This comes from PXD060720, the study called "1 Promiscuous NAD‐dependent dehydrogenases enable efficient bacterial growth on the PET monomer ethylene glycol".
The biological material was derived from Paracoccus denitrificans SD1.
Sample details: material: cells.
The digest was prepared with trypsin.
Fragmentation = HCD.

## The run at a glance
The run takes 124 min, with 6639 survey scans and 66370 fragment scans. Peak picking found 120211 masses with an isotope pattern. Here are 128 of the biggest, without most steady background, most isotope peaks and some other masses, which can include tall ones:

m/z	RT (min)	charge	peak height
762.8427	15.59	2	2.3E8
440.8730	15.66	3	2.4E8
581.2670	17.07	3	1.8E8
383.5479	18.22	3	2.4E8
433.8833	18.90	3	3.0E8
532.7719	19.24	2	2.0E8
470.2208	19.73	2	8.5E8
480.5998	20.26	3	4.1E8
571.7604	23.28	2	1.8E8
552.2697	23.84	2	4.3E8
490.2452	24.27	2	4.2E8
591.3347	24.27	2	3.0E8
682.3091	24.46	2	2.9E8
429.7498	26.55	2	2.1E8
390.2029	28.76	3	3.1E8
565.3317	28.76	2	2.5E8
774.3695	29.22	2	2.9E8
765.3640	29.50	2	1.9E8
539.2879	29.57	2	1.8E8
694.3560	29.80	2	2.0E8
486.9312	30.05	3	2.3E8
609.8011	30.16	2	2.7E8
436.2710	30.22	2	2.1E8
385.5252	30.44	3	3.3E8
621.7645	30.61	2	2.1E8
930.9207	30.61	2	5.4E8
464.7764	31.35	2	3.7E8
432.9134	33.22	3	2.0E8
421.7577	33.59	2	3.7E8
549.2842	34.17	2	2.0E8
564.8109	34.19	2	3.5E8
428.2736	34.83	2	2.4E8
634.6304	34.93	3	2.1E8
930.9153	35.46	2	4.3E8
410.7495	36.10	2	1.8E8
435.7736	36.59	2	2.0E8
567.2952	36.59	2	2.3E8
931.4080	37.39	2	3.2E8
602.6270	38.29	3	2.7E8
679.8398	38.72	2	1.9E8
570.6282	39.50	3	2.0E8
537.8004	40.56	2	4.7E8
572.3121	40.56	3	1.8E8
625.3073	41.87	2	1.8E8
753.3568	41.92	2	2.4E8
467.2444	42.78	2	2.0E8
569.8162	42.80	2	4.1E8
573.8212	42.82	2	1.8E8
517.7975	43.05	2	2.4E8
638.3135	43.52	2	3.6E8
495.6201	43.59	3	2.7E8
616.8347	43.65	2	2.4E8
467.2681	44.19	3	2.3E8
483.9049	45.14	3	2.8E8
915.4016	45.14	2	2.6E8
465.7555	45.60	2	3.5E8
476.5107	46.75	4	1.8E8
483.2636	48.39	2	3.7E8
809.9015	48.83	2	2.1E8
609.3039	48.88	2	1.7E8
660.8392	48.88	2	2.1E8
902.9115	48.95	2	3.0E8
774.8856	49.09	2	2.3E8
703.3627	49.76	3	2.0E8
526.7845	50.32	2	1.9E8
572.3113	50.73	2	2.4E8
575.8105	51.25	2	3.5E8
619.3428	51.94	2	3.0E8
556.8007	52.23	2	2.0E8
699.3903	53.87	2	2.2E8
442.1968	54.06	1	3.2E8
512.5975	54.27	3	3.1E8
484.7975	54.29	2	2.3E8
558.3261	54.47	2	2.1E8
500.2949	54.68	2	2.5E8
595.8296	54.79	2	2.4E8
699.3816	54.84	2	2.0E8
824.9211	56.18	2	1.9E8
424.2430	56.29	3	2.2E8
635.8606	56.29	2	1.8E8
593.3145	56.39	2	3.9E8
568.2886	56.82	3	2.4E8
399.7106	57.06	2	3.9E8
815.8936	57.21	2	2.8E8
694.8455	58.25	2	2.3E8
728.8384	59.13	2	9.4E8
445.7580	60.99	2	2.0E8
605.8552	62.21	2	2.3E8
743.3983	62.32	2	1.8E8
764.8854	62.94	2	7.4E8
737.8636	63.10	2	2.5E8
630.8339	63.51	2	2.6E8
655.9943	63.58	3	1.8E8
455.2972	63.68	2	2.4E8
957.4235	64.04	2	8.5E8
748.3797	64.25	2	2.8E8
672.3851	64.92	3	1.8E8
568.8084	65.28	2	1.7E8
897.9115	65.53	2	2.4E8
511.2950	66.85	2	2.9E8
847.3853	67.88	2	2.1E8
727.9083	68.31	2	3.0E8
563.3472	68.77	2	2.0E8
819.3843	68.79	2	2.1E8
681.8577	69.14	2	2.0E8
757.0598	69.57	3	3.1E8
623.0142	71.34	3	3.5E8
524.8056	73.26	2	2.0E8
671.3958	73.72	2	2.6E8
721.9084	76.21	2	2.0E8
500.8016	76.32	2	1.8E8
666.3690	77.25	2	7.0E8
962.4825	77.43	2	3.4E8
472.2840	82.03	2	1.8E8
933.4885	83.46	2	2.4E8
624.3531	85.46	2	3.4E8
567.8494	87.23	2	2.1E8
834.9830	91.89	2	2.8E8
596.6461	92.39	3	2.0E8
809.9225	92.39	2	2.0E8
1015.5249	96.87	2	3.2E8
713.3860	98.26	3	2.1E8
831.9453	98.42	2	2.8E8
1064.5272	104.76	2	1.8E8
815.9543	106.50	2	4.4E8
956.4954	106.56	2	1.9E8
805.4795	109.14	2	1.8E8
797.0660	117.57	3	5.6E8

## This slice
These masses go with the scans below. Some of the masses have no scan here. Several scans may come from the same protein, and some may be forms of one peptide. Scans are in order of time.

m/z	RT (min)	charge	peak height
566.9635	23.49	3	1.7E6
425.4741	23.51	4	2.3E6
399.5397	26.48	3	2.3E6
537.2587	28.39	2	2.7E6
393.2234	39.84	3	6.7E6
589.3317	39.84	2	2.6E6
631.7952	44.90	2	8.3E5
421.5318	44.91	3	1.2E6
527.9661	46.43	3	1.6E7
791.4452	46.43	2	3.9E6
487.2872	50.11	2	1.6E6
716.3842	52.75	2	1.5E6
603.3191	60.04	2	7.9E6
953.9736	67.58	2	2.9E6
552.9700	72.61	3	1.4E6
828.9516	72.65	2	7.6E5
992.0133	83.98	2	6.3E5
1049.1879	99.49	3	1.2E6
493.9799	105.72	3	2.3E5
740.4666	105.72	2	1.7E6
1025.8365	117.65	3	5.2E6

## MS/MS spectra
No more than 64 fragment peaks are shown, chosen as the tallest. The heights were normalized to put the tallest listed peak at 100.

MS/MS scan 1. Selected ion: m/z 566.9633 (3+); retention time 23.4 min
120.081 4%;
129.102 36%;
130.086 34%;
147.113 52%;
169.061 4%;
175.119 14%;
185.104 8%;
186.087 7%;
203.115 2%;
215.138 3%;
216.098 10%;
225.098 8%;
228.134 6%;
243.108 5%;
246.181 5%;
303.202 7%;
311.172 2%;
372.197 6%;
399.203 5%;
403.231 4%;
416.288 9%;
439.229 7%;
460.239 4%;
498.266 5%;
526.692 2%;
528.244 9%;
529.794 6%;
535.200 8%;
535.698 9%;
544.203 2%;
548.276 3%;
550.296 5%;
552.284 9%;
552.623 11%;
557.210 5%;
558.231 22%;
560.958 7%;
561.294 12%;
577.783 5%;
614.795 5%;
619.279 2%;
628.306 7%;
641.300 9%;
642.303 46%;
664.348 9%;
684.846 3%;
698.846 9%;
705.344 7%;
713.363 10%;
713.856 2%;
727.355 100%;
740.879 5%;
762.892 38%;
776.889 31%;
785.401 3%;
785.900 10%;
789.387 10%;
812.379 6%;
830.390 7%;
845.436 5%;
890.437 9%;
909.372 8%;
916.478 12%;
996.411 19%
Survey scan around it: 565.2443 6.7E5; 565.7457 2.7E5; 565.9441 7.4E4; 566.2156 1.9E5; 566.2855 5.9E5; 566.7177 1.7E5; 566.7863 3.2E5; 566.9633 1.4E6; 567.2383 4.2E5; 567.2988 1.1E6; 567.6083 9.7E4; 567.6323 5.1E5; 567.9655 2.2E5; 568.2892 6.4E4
Fragment ions:
m/z 129.102: y1-H2O
m/z 130.086: y1-NH3
m/z 147.113: y1
m/z 216.098: b2
m/z 246.181: y2
m/z 303.202: y3
m/z 372.197: b3
m/z 399.203: b7++
m/z 416.288: y4
m/z 528.244: b9++
m/z 529.794: y9++
m/z 560.958: p-H2O+++
m/z 561.294: p-NH3+++
m/z 577.783: b10++
m/z 641.300: b6
m/z 642.303: b11++
m/z 664.348: y12++
m/z 698.846: b12++
m/z 727.355: b13++
m/z 776.889: b14++
Sequence: TNRPGDREEVELGVK
Match confidence: 99%
Protein: ATP-dependent Clp protease adapter protein ClpS (clpS, A1B2V9)

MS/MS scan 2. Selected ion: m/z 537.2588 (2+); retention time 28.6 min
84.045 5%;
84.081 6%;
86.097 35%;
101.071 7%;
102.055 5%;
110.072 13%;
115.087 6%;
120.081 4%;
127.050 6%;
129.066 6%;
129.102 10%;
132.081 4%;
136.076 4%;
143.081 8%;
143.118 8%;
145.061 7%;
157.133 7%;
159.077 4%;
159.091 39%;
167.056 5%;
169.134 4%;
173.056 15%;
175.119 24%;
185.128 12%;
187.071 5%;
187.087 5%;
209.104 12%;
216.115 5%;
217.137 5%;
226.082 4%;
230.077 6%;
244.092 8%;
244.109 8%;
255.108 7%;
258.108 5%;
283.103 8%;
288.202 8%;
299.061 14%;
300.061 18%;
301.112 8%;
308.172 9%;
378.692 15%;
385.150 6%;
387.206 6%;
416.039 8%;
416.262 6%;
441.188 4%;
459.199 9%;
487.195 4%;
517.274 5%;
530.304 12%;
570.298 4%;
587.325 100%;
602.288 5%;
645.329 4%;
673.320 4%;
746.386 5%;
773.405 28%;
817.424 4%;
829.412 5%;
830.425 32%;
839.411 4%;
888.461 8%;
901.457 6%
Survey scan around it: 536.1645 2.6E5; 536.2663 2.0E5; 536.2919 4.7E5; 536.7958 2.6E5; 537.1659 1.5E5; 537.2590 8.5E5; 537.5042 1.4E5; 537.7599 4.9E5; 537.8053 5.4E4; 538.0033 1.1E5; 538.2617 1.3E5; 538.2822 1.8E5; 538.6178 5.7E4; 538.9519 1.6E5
Fragment ions:
m/z 84.045: imm. Q-NH3
m/z 86.097: imm. L/I
m/z 101.071: imm. Q
m/z 129.066: internal AG
m/z 145.061: a2
m/z 159.077: internal DA-CO
m/z 159.091: imm. W
m/z 173.056: b2
m/z 175.119: y1
m/z 187.071: internal DA
m/z 216.115: internal GW-CO
m/z 226.082: b3-H2O
m/z 244.092: b3
m/z 244.109: internal GW
m/z 283.103: b4-H2O
m/z 288.202: y2
m/z 301.112: b4
m/z 378.692: y6-NH3++
m/z 387.206: y6++
m/z 416.262: y3
m/z 459.199: a5
m/z 487.195: b5
m/z 530.304: y4
m/z 570.298: y5-NH3
m/z 587.325: y5
m/z 773.405: y6
m/z 830.425: y7
m/z 901.457: y8
Sequence: GDAGWGNQIR
Match confidence: 99%
Protein: Peptide chain release factor 2 (prfB, A1B318)

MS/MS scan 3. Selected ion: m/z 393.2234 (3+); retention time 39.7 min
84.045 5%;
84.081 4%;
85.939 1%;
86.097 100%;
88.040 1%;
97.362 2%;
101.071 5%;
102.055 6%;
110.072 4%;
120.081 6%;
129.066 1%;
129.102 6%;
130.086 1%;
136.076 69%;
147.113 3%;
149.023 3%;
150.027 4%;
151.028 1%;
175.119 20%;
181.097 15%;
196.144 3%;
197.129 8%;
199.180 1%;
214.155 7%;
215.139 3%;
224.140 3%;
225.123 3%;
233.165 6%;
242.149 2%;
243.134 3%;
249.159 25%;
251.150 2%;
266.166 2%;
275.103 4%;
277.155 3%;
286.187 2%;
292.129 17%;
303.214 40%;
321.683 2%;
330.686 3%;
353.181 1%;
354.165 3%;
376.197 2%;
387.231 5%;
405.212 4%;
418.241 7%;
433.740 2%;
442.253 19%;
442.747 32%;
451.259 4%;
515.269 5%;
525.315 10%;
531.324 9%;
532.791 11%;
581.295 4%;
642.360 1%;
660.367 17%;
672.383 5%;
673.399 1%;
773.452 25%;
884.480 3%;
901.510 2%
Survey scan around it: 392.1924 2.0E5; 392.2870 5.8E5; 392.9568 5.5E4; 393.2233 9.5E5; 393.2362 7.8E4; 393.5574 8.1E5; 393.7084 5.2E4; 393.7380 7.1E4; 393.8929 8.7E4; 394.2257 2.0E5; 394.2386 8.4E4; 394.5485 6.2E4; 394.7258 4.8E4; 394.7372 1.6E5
Fragment ions:
m/z 84.045: imm. E-H2O
m/z 84.081: imm. K-NH3
m/z 86.097: imm. L/I
m/z 88.040: imm. D
m/z 101.071: imm. Q
m/z 102.055: imm. E
m/z 136.076: imm. Y
m/z 175.119: y1
m/z 214.155: internal QL-CO
m/z 215.139: internal LE-CO
m/z 225.123: internal LE-H2O
m/z 242.149: internal QL
m/z 243.134: internal LE
m/z 249.159: a2
m/z 266.166: y4++
m/z 277.155: b2
m/z 286.187: y2-NH3
m/z 292.129: internal YQ
m/z 303.214: y2
m/z 321.683: y5-H2O++
m/z 330.686: y5++
m/z 387.231: y6++
m/z 405.212: b3
m/z 418.241: y3
m/z 442.253: y7-H2O++
m/z 442.747: y7-NH3++
m/z 451.259: y7++
m/z 531.324: y4
m/z 532.791: y8++
m/z 642.360: y5-H2O
m/z 660.367: y5
m/z 773.452: y6
m/z 884.480: y7-NH3
m/z 901.510: y7
Sequence: LYQLELDKR
Match confidence: 99%
Protein: Peptide chain release factor 2 (prfB, A1B318)

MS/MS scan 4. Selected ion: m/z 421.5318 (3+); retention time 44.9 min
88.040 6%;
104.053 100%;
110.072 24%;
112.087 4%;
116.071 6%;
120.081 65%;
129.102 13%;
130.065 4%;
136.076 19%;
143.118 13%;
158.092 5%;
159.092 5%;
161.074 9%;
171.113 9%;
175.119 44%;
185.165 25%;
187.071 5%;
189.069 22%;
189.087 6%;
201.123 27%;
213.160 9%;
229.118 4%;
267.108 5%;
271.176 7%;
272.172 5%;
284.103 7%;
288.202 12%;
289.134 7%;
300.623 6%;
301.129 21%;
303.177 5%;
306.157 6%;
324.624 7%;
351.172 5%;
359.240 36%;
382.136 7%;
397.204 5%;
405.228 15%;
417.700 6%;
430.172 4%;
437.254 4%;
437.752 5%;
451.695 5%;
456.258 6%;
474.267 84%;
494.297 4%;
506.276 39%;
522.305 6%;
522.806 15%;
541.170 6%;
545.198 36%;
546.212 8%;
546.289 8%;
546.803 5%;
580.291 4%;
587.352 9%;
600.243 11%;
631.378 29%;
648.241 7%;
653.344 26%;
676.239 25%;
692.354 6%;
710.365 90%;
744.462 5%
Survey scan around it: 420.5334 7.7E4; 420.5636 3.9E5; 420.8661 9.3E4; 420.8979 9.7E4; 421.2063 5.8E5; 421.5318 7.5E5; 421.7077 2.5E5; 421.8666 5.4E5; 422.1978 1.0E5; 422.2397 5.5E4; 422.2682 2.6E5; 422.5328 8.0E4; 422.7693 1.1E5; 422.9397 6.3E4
Fragment ions:
m/z 88.040: imm. D
m/z 104.053: imm. M
m/z 110.072: imm. H
m/z 112.087: imm. R-NH3
m/z 136.076: imm. Y
m/z 158.092: y1-NH3
m/z 175.119: y1
m/z 187.071: internal DA
m/z 201.123: internal ID-CO
m/z 229.118: internal ID
m/z 267.108: internal HE
m/z 271.176: y2-NH3
m/z 288.202: y2
m/z 301.129: b2
m/z 359.240: y3
m/z 382.136: internal HED
m/z 430.172: b3
m/z 456.258: y4-H2O
m/z 474.267: y4
m/z 545.198: b4
m/z 587.352: y5
m/z 648.241: a5
m/z 676.239: b5
Sequence: YHEDMIDALR
Match confidence: 99%
Protein: Transcriptional regulator, GntR family (Pden_0470, A1AZ88)
Probable co-eluting peptide: MGFTVMR (2+), giving b2 189.069, y2 306.157, y3 405.228, y4 506.276, y5 653.344, y6 710.365

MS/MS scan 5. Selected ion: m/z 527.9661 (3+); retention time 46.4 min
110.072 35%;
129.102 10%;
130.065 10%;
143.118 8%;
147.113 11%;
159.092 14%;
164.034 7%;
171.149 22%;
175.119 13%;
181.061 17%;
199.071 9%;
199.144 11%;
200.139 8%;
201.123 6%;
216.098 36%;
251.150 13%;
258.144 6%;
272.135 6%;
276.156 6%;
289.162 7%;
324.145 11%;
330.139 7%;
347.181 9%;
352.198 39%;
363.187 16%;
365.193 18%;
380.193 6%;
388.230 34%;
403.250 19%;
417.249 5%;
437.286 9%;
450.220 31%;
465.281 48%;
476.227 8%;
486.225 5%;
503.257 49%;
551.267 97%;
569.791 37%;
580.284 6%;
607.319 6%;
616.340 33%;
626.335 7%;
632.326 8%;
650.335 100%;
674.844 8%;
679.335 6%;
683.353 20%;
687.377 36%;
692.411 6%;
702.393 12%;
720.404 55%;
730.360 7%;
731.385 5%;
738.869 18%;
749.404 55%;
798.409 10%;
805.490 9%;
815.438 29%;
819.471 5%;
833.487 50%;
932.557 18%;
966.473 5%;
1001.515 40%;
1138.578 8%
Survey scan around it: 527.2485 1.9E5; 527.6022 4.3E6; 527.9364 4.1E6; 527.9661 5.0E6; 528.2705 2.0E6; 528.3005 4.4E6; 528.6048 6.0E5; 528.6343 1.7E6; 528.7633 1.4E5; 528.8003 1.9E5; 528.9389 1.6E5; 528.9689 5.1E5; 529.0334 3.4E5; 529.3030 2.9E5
Fragment ions:
m/z 110.072: imm. H
m/z 129.102: y1-H2O
m/z 147.113: y1
m/z 171.149: internal VV-CO
m/z 199.144: internal VV
m/z 201.123: internal VT
m/z 251.150: internal HL
m/z 258.144: y2-H2O
m/z 276.156: y2
m/z 352.198: b3
m/z 363.187: y3
m/z 417.249: b8++
m/z 437.286: a4
m/z 450.220: y4
m/z 465.281: b4
m/z 551.267: y5
m/z 632.326: y6-H2O
m/z 650.335: y6
m/z 692.411: a7
m/z 702.393: b7-H2O
m/z 720.404: b7
m/z 749.404: y7
m/z 805.490: a8
m/z 833.487: b8
m/z 932.557: b9
Sequence: ITHLPTGIVVTSSEK
Match confidence: 99%
Protein: Peptide chain release factor 2 (prfB, A1B318)
Probable co-eluting peptide: SQNIHWQALDVNR (3+), giving y1 175.119, b2 216.098, y2 289.162, b3 330.139, y3 388.230, y4 503.257, b5 580.284, y5 616.340, y6 687.377, y7 815.438, y8 1001.515, y9 1138.578

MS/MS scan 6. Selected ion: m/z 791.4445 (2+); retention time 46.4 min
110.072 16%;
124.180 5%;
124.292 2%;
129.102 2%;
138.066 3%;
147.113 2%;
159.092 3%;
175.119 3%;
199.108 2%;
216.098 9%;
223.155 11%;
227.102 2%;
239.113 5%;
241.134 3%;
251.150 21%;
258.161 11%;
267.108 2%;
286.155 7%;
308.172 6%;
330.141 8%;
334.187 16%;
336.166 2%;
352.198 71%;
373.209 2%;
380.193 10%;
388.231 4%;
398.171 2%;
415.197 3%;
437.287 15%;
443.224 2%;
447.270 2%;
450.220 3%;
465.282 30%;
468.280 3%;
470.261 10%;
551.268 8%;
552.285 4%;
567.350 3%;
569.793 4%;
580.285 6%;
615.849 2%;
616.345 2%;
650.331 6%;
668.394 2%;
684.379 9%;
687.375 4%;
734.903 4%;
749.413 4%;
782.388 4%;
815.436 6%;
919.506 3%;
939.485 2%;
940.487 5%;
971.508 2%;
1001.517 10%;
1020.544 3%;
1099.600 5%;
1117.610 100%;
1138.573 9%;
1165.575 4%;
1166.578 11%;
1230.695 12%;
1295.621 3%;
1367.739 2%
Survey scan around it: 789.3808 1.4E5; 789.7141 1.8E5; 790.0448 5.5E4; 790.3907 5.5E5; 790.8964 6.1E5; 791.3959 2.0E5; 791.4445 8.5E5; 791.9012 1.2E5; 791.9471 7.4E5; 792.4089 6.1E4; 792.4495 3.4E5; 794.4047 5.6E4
The same neutral mass as scan 5, at another charge and at about the same time. Shared peaks include that scan's b3, b4, y1, y4, y5, y6 and y7.
Fragment ions:
m/z 110.072: imm. H
m/z 129.102: y1-H2O
m/z 147.113: y1
m/z 199.108: internal PT
m/z 223.155: internal HL-CO
m/z 239.113: internal TH
m/z 251.150: internal HL
m/z 334.187: b3-H2O
m/z 352.198: b3
m/z 437.287: a4
m/z 447.270: b4-H2O
m/z 450.220: y4
m/z 465.282: b4
m/z 468.280: internal PTGIV
m/z 551.268: y5
m/z 567.350: internal PTGIVV
m/z 615.849: y12++
m/z 650.331: y6
m/z 684.379: y13++
m/z 734.903: y14++
m/z 749.413: y7
m/z 919.506: y9
m/z 1099.600: y11-H2O
m/z 1117.610: y11
m/z 1230.695: y12
m/z 1367.739: y13
Sequence: ITHLPTGIVVTSSEK
Match confidence: 99%
Protein: Peptide chain release factor 2 (prfB, A1B318)
Probable co-eluting peptide: SQNIHWQALDVNR (2+), giving y1 175.119, b2 216.098, b3 330.141, y3 388.231, b4 443.224, b5 580.285, y5 616.345, y6 687.375, y7 815.436, y8 1001.517, y9 1138.573

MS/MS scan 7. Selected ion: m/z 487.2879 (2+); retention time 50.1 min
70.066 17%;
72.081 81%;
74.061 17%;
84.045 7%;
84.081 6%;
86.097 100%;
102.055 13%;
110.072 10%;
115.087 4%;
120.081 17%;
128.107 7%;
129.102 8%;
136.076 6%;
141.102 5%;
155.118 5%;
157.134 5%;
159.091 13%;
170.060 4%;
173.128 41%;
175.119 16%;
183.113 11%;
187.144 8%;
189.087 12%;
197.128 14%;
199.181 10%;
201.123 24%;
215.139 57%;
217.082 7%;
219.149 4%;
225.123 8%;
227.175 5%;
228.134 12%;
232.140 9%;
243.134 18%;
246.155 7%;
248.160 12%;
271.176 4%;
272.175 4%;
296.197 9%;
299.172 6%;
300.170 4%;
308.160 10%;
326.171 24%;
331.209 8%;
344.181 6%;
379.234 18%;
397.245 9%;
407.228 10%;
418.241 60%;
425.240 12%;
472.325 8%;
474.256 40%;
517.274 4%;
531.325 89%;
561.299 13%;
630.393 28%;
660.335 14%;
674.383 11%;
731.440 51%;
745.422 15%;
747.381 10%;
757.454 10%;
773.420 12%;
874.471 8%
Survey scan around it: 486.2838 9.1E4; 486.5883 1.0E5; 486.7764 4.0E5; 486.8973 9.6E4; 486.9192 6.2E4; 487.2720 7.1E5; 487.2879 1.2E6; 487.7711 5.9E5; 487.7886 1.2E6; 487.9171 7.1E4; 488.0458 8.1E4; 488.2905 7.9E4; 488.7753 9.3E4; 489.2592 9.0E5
Fragment ions:
m/z 72.081: imm. V
m/z 74.061: imm. T
m/z 84.045: imm. E-H2O
m/z 86.097: imm. L/I
m/z 102.055: a1
m/z 175.119: y1
m/z 215.139: a2
m/z 225.123: b2-H2O
m/z 232.140: y2
m/z 243.134: b2
m/z 326.171: b3-H2O
m/z 331.209: y3
m/z 344.181: b3
m/z 418.241: y4
m/z 425.240: b4-H2O
m/z 531.325: y5
m/z 630.393: y6
m/z 731.440: y7
Sequence: ELTVLSVGR
Match confidence: 99%
Protein: GreA/GreB family elongation factor (Pden_4724, A1BB91)
Probable co-eluting peptide: VTLWPETK (2+), giving b2 201.123, y2 248.160, y4 474.256, y5 660.335, y6 773.420, y7 874.471

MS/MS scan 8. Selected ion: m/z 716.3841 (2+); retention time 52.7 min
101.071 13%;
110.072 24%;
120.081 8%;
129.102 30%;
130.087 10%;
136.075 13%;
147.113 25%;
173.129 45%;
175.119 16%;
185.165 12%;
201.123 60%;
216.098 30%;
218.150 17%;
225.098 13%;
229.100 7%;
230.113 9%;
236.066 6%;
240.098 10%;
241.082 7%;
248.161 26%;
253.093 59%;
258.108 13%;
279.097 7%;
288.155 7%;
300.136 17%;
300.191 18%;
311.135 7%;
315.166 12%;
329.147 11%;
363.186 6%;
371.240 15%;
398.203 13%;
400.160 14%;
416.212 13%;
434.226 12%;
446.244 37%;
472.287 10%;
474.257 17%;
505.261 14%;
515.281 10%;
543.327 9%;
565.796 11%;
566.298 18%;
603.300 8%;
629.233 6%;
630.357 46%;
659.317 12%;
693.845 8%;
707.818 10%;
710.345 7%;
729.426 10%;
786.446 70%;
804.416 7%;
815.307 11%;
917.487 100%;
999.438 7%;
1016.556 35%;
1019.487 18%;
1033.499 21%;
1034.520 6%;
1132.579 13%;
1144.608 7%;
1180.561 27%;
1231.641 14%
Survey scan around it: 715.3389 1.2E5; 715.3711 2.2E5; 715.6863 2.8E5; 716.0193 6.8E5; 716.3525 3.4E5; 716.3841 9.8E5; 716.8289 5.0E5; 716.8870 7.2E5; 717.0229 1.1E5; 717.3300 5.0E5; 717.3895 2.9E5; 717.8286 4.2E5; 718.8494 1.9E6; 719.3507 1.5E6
Fragment ions:
m/z 101.071: imm. Q
m/z 173.129: a2
m/z 175.119: y1
m/z 201.123: b2
m/z 216.098: internal SQ
m/z 288.155: b3
m/z 315.166: internal SQV
m/z 371.240: y3
m/z 398.203: b4-H2O
m/z 416.212: b4
m/z 472.287: y4
m/z 515.281: b5
m/z 543.327: y5
m/z 630.357: y6
m/z 729.426: y7
m/z 786.446: y8
m/z 917.487: y9
m/z 1016.556: y10
m/z 1144.608: y11
m/z 1231.641: y12
Sequence: SLSQVMGVSATPVR
Match confidence: 99%
Protein: Transcriptional regulator, GntR family (Pden_0470, A1AZ88)
Probable co-eluting peptide: DHFDNWLAADTK (2+), giving y1 147.113, y2 248.161, b2 253.093, y3 363.186, b3 400.160, y4 434.226, y5 505.261, b5 629.233, b6 815.307, b8 999.438, y9 1033.499, y10 1180.561

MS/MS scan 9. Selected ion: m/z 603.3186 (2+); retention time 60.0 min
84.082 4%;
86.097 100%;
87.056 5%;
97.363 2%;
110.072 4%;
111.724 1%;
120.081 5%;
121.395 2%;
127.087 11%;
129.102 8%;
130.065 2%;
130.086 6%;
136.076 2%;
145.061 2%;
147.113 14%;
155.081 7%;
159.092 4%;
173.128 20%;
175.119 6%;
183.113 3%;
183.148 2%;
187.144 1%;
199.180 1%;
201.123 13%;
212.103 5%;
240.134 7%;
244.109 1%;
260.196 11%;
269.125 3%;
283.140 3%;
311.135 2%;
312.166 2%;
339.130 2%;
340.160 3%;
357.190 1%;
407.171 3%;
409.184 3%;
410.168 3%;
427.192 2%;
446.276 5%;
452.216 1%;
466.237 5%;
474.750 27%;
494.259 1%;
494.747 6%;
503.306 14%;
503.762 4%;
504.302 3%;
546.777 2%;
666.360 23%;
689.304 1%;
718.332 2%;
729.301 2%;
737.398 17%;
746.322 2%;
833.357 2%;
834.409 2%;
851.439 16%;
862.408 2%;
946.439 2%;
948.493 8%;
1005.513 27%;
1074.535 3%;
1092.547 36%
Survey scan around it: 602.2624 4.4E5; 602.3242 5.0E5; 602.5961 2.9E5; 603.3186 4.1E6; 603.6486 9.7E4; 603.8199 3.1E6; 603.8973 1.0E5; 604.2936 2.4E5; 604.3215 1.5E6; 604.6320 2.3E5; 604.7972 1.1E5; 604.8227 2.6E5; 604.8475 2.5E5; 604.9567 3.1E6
Fragment ions:
m/z 84.082: imm. K-NH3
m/z 86.097: imm. L/I
m/z 87.056: imm. N
m/z 127.087: internal GP-CO
m/z 129.102: y1-H2O
m/z 130.086: y1-NH3
m/z 136.076: imm. Y
m/z 145.061: internal SG
m/z 147.113: y1
m/z 155.081: internal GP
m/z 159.092: imm. W
m/z 173.128: a2
m/z 183.113: b2-H2O
m/z 201.123: b2
m/z 212.103: internal PN
m/z 240.134: b3-H2O
m/z 244.109: internal GW
m/z 260.196: y2
m/z 269.125: internal GPN
m/z 283.140: internal PNA
m/z 340.160: internal GPNA
m/z 357.190: internal GWL
m/z 407.171: internal YGW
m/z 446.276: y3
m/z 452.216: b5-NH3
m/z 466.237: y8-NH3++
m/z 474.750: y8++
m/z 494.747: y9-NH3++
m/z 546.777: y10++
m/z 666.360: y5
m/z 689.304: internal PNAYGW
m/z 737.398: y6
m/z 834.409: y7-NH3
m/z 851.439: y7
m/z 946.439: b9
m/z 948.493: y8
m/z 1005.513: y9
m/z 1074.535: y10-H2O
m/z 1092.547: y10
Sequence: ISGPNAYGWLK
Match confidence: 99%
Protein: Peptide chain release factor 2 (prfB, A1B318)

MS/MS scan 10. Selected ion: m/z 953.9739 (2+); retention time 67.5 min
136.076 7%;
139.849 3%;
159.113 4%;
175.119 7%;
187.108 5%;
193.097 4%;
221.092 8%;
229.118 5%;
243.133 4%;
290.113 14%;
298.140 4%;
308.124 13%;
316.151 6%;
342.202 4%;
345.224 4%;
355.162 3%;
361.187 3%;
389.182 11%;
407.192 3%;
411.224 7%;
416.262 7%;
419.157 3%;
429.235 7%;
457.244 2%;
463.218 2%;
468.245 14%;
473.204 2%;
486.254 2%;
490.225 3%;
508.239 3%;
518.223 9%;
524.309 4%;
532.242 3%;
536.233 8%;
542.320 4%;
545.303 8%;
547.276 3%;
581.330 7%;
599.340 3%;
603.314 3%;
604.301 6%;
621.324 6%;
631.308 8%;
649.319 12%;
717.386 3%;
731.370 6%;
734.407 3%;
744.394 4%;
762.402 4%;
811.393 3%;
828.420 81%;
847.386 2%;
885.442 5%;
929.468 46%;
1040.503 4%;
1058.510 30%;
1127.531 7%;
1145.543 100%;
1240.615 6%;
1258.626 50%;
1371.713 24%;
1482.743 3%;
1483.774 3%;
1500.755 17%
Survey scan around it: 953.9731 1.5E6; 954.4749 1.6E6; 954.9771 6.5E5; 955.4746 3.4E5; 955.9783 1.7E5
Fragment ions:
m/z 136.076: imm. Y
m/z 159.113: internal SV-CO
m/z 175.119: y1
m/z 187.108: internal SV
m/z 193.097: a2
m/z 221.092: b2
m/z 229.118: internal VE
m/z 243.133: internal EL
m/z 290.113: b3-H2O
m/z 298.140: internal SVE-H2O
m/z 308.124: b3
m/z 316.151: internal SVE
m/z 342.202: internal VEL
m/z 345.224: y3
m/z 389.182: b4-H2O
m/z 407.192: b4
m/z 416.262: y4
m/z 429.235: internal SVEL
m/z 508.239: a5
m/z 518.223: b5-H2O
m/z 536.233: b5
m/z 545.303: y5
m/z 621.324: a6
m/z 631.308: b6-H2O
m/z 649.319: b6
m/z 731.370: y7
m/z 734.407: a7
m/z 744.394: b7-H2O
m/z 762.402: b7
m/z 811.393: y8-NH3
m/z 828.420: y8
m/z 929.468: y9
m/z 1040.503: y10-H2O
m/z 1058.510: y10
m/z 1127.531: y11-H2O
m/z 1145.543: y11
m/z 1240.615: y12-H2O
m/z 1258.626: y12
m/z 1371.713: y13
m/z 1482.743: y14-H2O
m/z 1500.755: y14
Sequence: GYSVELLSETPGEEAGIR
Match confidence: 99%
Protein: Peptide chain release factor 2 (prfB, A1B318)

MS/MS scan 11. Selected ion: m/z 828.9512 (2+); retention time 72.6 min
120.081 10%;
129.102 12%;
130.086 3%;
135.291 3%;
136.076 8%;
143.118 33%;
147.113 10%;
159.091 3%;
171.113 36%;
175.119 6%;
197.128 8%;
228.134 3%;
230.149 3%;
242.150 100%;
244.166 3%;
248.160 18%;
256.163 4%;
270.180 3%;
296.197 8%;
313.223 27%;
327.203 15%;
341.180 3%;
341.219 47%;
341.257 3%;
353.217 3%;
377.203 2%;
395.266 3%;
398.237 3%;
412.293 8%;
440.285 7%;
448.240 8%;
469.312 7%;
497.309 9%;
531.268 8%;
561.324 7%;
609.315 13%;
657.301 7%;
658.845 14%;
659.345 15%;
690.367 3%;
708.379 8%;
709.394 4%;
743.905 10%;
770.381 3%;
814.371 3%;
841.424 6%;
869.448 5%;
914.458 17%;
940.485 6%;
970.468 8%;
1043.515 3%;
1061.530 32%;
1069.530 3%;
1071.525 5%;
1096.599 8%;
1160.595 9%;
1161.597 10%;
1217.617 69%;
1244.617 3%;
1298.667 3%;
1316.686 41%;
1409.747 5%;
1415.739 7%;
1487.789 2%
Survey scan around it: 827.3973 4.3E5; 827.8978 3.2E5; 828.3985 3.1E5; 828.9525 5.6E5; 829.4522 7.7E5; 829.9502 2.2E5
Fragment ions:
m/z 120.081: imm. F
m/z 129.102: y1-H2O
m/z 130.086: y1-NH3
m/z 143.118: a2
m/z 147.113: y1
m/z 171.113: b2
m/z 230.149: y2-H2O
m/z 242.150: b3
m/z 248.160: y2
m/z 256.163: internal VVG
m/z 270.180: internal AVV
m/z 313.223: a4
m/z 327.203: internal AVVG
m/z 341.219: b4
m/z 377.203: y3
m/z 412.293: a5
m/z 440.285: b5
m/z 448.240: y4
m/z 469.312: a6
m/z 497.309: b6
m/z 531.268: y9++
m/z 561.324: y5
m/z 609.315: y11++
m/z 658.845: y12++
m/z 659.345: y12++ iso1
m/z 690.367: y6
m/z 708.379: y13++
m/z 743.905: y14++
m/z 914.458: y8
m/z 1043.515: y9-H2O
m/z 1061.530: y9
m/z 1160.595: y10
m/z 1161.597: y10 iso1
m/z 1217.617: y11
m/z 1298.667: y12-H2O
m/z 1316.686: y12
m/z 1409.747: b14
Sequence: GIAVVGVFSHEIAETK
Match confidence: 99%
Protein: ATP-dependent Clp protease adapter protein ClpS (clpS, A1B2V9)

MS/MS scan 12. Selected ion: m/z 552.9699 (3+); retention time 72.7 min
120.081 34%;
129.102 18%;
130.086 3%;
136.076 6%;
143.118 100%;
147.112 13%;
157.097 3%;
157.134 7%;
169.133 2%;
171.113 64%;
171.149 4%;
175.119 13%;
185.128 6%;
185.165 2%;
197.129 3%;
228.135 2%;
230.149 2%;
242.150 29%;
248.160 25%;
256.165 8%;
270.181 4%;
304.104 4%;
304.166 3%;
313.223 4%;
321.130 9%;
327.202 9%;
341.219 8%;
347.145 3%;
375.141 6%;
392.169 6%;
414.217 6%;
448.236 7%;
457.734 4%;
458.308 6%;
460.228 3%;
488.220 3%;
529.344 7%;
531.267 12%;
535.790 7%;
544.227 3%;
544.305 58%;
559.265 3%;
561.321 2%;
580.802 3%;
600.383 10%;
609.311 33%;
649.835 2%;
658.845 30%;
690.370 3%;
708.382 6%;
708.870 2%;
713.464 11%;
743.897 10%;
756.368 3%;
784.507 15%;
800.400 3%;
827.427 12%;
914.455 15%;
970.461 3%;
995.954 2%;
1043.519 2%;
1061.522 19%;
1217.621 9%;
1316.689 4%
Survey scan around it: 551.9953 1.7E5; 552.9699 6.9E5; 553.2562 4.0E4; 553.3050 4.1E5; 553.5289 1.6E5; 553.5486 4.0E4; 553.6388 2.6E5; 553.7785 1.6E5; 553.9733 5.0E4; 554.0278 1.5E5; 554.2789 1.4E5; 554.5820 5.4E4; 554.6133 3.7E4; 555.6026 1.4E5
Same neutral mass as scan 11, in a different charge state and at about the same time. The peaks in common include that scan's y9, y9++, y11, y11++, y12, y12++, y13++ and y14++.
Fragment ions:
m/z 120.081: imm. F
m/z 129.102: y1-H2O
m/z 130.086: y1-NH3
m/z 143.118: a2
m/z 147.112: y1
m/z 157.097: internal VG
m/z 157.134: internal IA-CO
m/z 171.113: b2
m/z 185.128: internal IA
m/z 230.149: y2-H2O
m/z 242.150: b3
m/z 248.160: y2
m/z 256.165: internal VVG
m/z 270.181: internal AVV
m/z 304.166: internal GVF
m/z 313.223: a4
m/z 327.202: internal AVVG
m/z 341.219: b4
m/z 414.217: y7++
m/z 448.236: y4
m/z 457.734: y8++
m/z 531.267: y9++
m/z 544.305: y5-NH3
m/z 561.321: y5
m/z 580.802: y10++
m/z 609.311: y11++
m/z 649.835: y12-H2O++
m/z 658.845: y12++
m/z 690.370: y6
m/z 708.382: y13++
m/z 743.897: y14++
m/z 827.427: y7
m/z 914.455: y8
m/z 1043.519: y9-H2O
m/z 1061.522: y9
m/z 1217.621: y11
m/z 1316.689: y12
Sequence: GIAVVGVFSHEIAETK
Match confidence: 99%
Protein: ATP-dependent Clp protease adapter protein ClpS (clpS, A1B2V9)

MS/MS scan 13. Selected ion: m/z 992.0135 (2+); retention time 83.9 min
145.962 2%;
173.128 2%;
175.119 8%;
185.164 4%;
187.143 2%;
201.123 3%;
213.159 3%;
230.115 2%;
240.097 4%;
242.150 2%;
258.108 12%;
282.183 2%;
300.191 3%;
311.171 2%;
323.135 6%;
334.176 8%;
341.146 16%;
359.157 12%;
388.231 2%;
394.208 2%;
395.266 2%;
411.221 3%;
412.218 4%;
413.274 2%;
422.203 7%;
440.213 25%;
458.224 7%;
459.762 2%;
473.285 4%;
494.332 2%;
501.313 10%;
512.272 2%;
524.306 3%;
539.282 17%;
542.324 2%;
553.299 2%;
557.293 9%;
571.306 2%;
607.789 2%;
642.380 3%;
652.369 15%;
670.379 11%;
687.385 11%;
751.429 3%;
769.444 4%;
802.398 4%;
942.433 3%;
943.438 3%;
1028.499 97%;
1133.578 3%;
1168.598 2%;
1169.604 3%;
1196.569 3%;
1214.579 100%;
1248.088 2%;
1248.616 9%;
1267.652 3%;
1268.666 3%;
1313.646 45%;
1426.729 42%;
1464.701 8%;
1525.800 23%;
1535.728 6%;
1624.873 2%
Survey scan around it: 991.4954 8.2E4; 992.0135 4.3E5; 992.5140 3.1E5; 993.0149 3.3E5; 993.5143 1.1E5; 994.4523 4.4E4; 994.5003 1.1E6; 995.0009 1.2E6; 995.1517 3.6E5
Fragment ions:
m/z 173.128: internal TV-CO
m/z 175.119: y1
m/z 185.164: internal VL-CO
m/z 201.123: internal TV
m/z 213.159: internal VL
m/z 230.115: a2
m/z 240.097: b2-H2O
m/z 258.108: b2
m/z 282.183: internal TVV-H2O
m/z 300.191: internal TVV
m/z 341.146: b3-H2O
m/z 359.157: b3
m/z 388.231: y4
m/z 413.274: internal TVVL
m/z 440.213: b4-H2O
m/z 458.224: b4
m/z 501.313: y5
m/z 539.282: b5-H2O
m/z 557.293: b5
m/z 607.789: y11++
m/z 642.380: a6
m/z 652.369: b6-H2O
m/z 670.379: b6
m/z 751.429: b7-H2O
m/z 769.444: b7
m/z 802.398: y8
m/z 1028.499: y10
m/z 1196.569: y11-H2O
m/z 1214.579: y11
m/z 1313.646: y12
m/z 1426.729: y13
m/z 1464.701: b13-H2O
m/z 1525.800: y14
m/z 1624.873: y15
Sequence: EQTVVLVWPEDADIAAAR
Match confidence: 99%
Protein: GreA/GreB family elongation factor (Pden_4724, A1BB91)

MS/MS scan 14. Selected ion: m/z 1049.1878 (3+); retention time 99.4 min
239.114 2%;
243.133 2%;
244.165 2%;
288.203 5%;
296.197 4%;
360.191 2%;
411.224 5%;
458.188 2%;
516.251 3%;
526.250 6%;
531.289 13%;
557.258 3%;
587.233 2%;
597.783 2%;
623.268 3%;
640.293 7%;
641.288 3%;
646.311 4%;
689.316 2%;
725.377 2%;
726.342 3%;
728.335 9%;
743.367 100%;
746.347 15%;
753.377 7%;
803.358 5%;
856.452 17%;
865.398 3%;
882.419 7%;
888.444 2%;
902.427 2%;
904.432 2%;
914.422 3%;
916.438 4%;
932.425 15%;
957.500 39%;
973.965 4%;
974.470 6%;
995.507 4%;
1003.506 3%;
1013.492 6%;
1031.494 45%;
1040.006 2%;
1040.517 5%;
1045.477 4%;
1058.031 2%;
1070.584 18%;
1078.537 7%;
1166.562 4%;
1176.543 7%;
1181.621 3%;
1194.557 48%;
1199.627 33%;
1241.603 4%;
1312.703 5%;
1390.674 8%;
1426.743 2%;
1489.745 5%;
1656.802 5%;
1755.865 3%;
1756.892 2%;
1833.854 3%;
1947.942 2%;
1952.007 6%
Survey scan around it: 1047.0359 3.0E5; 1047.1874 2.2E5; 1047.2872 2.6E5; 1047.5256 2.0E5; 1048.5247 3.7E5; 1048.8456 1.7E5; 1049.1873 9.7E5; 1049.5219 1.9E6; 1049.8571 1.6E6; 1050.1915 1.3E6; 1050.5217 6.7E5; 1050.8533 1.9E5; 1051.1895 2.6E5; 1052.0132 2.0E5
Fragment ions:
m/z 239.114: b2
m/z 243.133: internal IE
m/z 288.203: y2
m/z 296.197: internal PVV
m/z 360.191: internal VYP
m/z 411.224: internal PVVD
m/z 458.188: internal DDNI
m/z 516.251: b9++
m/z 526.250: internal PVVDD
m/z 531.289: y4
m/z 597.783: b10++
m/z 640.293: internal PVVDDN
m/z 646.311: y5
m/z 726.342: y6-NH3
m/z 728.335: b7-H2O
m/z 743.367: y6
m/z 746.347: b7
m/z 856.452: y7
m/z 904.432: a8
m/z 914.422: b8-H2O
m/z 932.425: b8
m/z 957.500: y8
m/z 973.965: b17++
m/z 974.470: b17++ iso1
m/z 1003.506: y26+++
m/z 1013.492: b9-H2O
m/z 1031.494: b9
m/z 1058.031: y18++
m/z 1070.584: y9
m/z 1166.562: a10
m/z 1176.543: b10-H2O
m/z 1181.621: y10-H2O
m/z 1194.557: b10
m/z 1199.627: y10
m/z 1312.703: y11
m/z 1390.674: b12
m/z 1426.743: y12
m/z 1489.745: b13
m/z 1656.802: y14
m/z 1755.865: y15
m/z 1833.854: b16
m/z 1952.007: y17
Sequence: HTSFSSVWVYPVVDDNIEITIPDNEIR
Match confidence: 99%
Protein: Peptide chain release factor 2 (prfB, A1B318)

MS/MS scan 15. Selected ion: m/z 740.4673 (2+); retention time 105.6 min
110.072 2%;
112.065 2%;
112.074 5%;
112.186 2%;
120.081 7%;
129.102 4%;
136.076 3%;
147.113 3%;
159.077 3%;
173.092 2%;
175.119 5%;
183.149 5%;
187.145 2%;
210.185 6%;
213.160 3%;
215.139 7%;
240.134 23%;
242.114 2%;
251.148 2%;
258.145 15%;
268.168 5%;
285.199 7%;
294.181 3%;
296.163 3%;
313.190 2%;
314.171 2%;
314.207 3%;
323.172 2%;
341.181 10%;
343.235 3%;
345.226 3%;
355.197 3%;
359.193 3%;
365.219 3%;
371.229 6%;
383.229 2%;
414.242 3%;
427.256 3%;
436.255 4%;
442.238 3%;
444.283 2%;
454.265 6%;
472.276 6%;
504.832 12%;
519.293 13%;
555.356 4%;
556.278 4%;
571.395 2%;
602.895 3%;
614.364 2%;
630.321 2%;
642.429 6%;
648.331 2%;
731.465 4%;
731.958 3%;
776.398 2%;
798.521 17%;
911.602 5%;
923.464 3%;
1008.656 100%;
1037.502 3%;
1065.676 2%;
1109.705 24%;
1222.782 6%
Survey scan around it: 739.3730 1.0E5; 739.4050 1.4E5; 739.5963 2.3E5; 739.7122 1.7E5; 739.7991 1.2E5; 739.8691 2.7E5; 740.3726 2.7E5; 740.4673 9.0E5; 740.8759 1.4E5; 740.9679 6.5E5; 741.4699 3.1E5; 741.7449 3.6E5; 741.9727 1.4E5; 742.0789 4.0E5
Fragment ions:
m/z 159.077: b2
m/z 175.119: y1
m/z 187.145: internal LT-CO
m/z 213.160: internal VL
m/z 215.139: internal LT
m/z 240.134: b3-H2O
m/z 258.145: b3
m/z 268.168: internal PIG
m/z 314.207: internal VLT
m/z 343.235: a4
m/z 345.226: y3
m/z 371.229: b4
m/z 444.283: a5
m/z 454.265: b5-H2O
m/z 472.276: b5
m/z 504.832: y10++
m/z 555.356: y11++
m/z 571.395: y5
m/z 602.895: y12-H2O++
m/z 642.429: y6
m/z 731.465: p-H2O++
m/z 731.958: p-NH3++
m/z 798.521: y8
m/z 911.602: y9
m/z 1008.656: y10
m/z 1109.705: y11
m/z 1222.782: y12
Sequence: ASVLTPIGVALIGLR
Match confidence: 99%
Protein: GreA/GreB family elongation factor (Pden_4724, A1BB91)

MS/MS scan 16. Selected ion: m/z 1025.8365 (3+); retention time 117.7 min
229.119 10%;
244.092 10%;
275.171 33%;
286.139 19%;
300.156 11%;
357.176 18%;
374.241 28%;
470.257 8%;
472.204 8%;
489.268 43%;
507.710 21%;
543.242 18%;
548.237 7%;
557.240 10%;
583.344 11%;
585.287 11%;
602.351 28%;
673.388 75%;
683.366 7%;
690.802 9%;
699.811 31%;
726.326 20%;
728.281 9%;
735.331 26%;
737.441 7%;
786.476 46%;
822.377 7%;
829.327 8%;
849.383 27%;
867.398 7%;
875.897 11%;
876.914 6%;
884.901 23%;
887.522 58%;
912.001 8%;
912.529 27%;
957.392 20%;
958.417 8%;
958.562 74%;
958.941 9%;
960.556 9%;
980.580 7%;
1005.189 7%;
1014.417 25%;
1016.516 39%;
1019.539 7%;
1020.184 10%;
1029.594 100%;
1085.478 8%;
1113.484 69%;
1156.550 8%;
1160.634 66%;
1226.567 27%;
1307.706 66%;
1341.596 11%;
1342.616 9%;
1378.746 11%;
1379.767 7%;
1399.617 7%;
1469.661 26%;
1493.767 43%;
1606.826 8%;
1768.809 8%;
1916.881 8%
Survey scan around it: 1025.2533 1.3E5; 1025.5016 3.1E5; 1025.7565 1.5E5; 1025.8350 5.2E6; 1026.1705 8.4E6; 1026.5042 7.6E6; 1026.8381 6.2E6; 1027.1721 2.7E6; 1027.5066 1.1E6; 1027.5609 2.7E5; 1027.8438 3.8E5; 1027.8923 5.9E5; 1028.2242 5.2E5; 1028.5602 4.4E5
Fragment ions:
m/z 229.119: internal LD
m/z 244.092: internal DGA
m/z 275.171: y3
m/z 286.139: internal LDG
m/z 300.156: internal ALD
m/z 357.176: internal LDGA
m/z 374.241: y4
m/z 489.268: y5
m/z 507.710: b10++
m/z 548.237: b11-H2O++
m/z 557.240: b11++
m/z 602.351: y6
m/z 673.388: y7
m/z 690.802: b14-H2O++
m/z 699.811: b14++
m/z 726.326: b15-H2O++
m/z 728.281: b7
m/z 735.331: b15++
m/z 786.476: y8
m/z 829.327: b8
m/z 849.383: b17++
m/z 875.897: b18-H2O++
m/z 884.901: b18++
m/z 887.522: y9
m/z 957.392: b9
m/z 958.562: y10
m/z 1014.417: b10
m/z 1029.594: y11
m/z 1113.484: b11
m/z 1160.634: y12
m/z 1226.567: b12
m/z 1307.706: y13
m/z 1341.596: b13
m/z 1342.616: b27-H2O++
m/z 1378.746: y14
m/z 1469.661: b15
m/z 1493.767: y15
m/z 1768.809: b18
Sequence: TGHETSDTQGVLDGALDAFMAATLALDVAGK
Match confidence: 99%
Protein: Peptide chain release factor 2 (prfB, A1B318)

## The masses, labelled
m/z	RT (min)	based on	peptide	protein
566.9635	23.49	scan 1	TNRPGDREEVELGVK	clpS
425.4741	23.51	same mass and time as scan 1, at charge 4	TNRPGDREEVELGVK	clpS
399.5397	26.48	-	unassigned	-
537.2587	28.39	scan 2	GDAGWGNQIR	prfB
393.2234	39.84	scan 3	LYQLELDKR	prfB
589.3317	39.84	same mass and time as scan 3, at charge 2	LYQLELDKR	prfB
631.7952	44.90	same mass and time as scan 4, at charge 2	YHEDMIDALR	Transcriptional regulator, GntR family (A1AZ88)
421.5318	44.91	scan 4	YHEDMIDALR	Transcriptional regulator, GntR family (A1AZ88)
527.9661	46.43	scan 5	ITHLPTGIVVTSSEK	prfB
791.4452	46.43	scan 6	ITHLPTGIVVTSSEK	prfB
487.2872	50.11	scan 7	ELTVLSVGR	GreA/GreB family elongation factor (A1BB91)
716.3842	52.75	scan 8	SLSQVMGVSATPVR	Transcriptional regulator, GntR family (A1AZ88)
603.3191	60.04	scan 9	ISGPNAYGWLK	prfB
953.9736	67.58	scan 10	GYSVELLSETPGEEAGIR	prfB
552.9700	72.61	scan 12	GIAVVGVFSHEIAETK	clpS
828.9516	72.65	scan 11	GIAVVGVFSHEIAETK	clpS
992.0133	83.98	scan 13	EQTVVLVWPEDADIAAAR	GreA/GreB family elongation factor (A1BB91)
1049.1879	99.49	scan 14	HTSFSSVWVYPVVDDNIEITIPDNEIR	prfB
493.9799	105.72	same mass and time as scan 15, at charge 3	ASVLTPIGVALIGLR	GreA/GreB family elongation factor (A1BB91)
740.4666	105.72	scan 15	ASVLTPIGVALIGLR	GreA/GreB family elongation factor (A1BB91)
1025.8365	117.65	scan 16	TGHETSDTQGVLDGALDAFMAATLALDVAGK	prfB

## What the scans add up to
- Scans 1, 11 and 12: 2 peptides of ATP-dependent Clp protease adapter protein ClpS (clpS, A1B2V9). These scans cover residues 2-16 and 68-83 of its 105 residues.
- Scans 2, 3, 5, 6, 9, 10, 14 and 16: 7 peptides of Peptide chain release factor 2 (prfB, A1B318). These scans cover residues 185-202, 208-218, 239-265, 288-302, 319-327, 339-348 and 363-393 of its 402 residues.
- Scans 4 and 8: 2 peptides of Transcriptional regulator, GntR family (Pden_0470, A1AZ88). These scans cover residues 64-77 and 209-218 of its 262 residues.
- Scans 7, 13 and 15: 3 peptides of GreA/GreB family elongation factor (Pden_4724, A1BB91). These scans cover residues 73-105 and 121-129 of its 137 residues.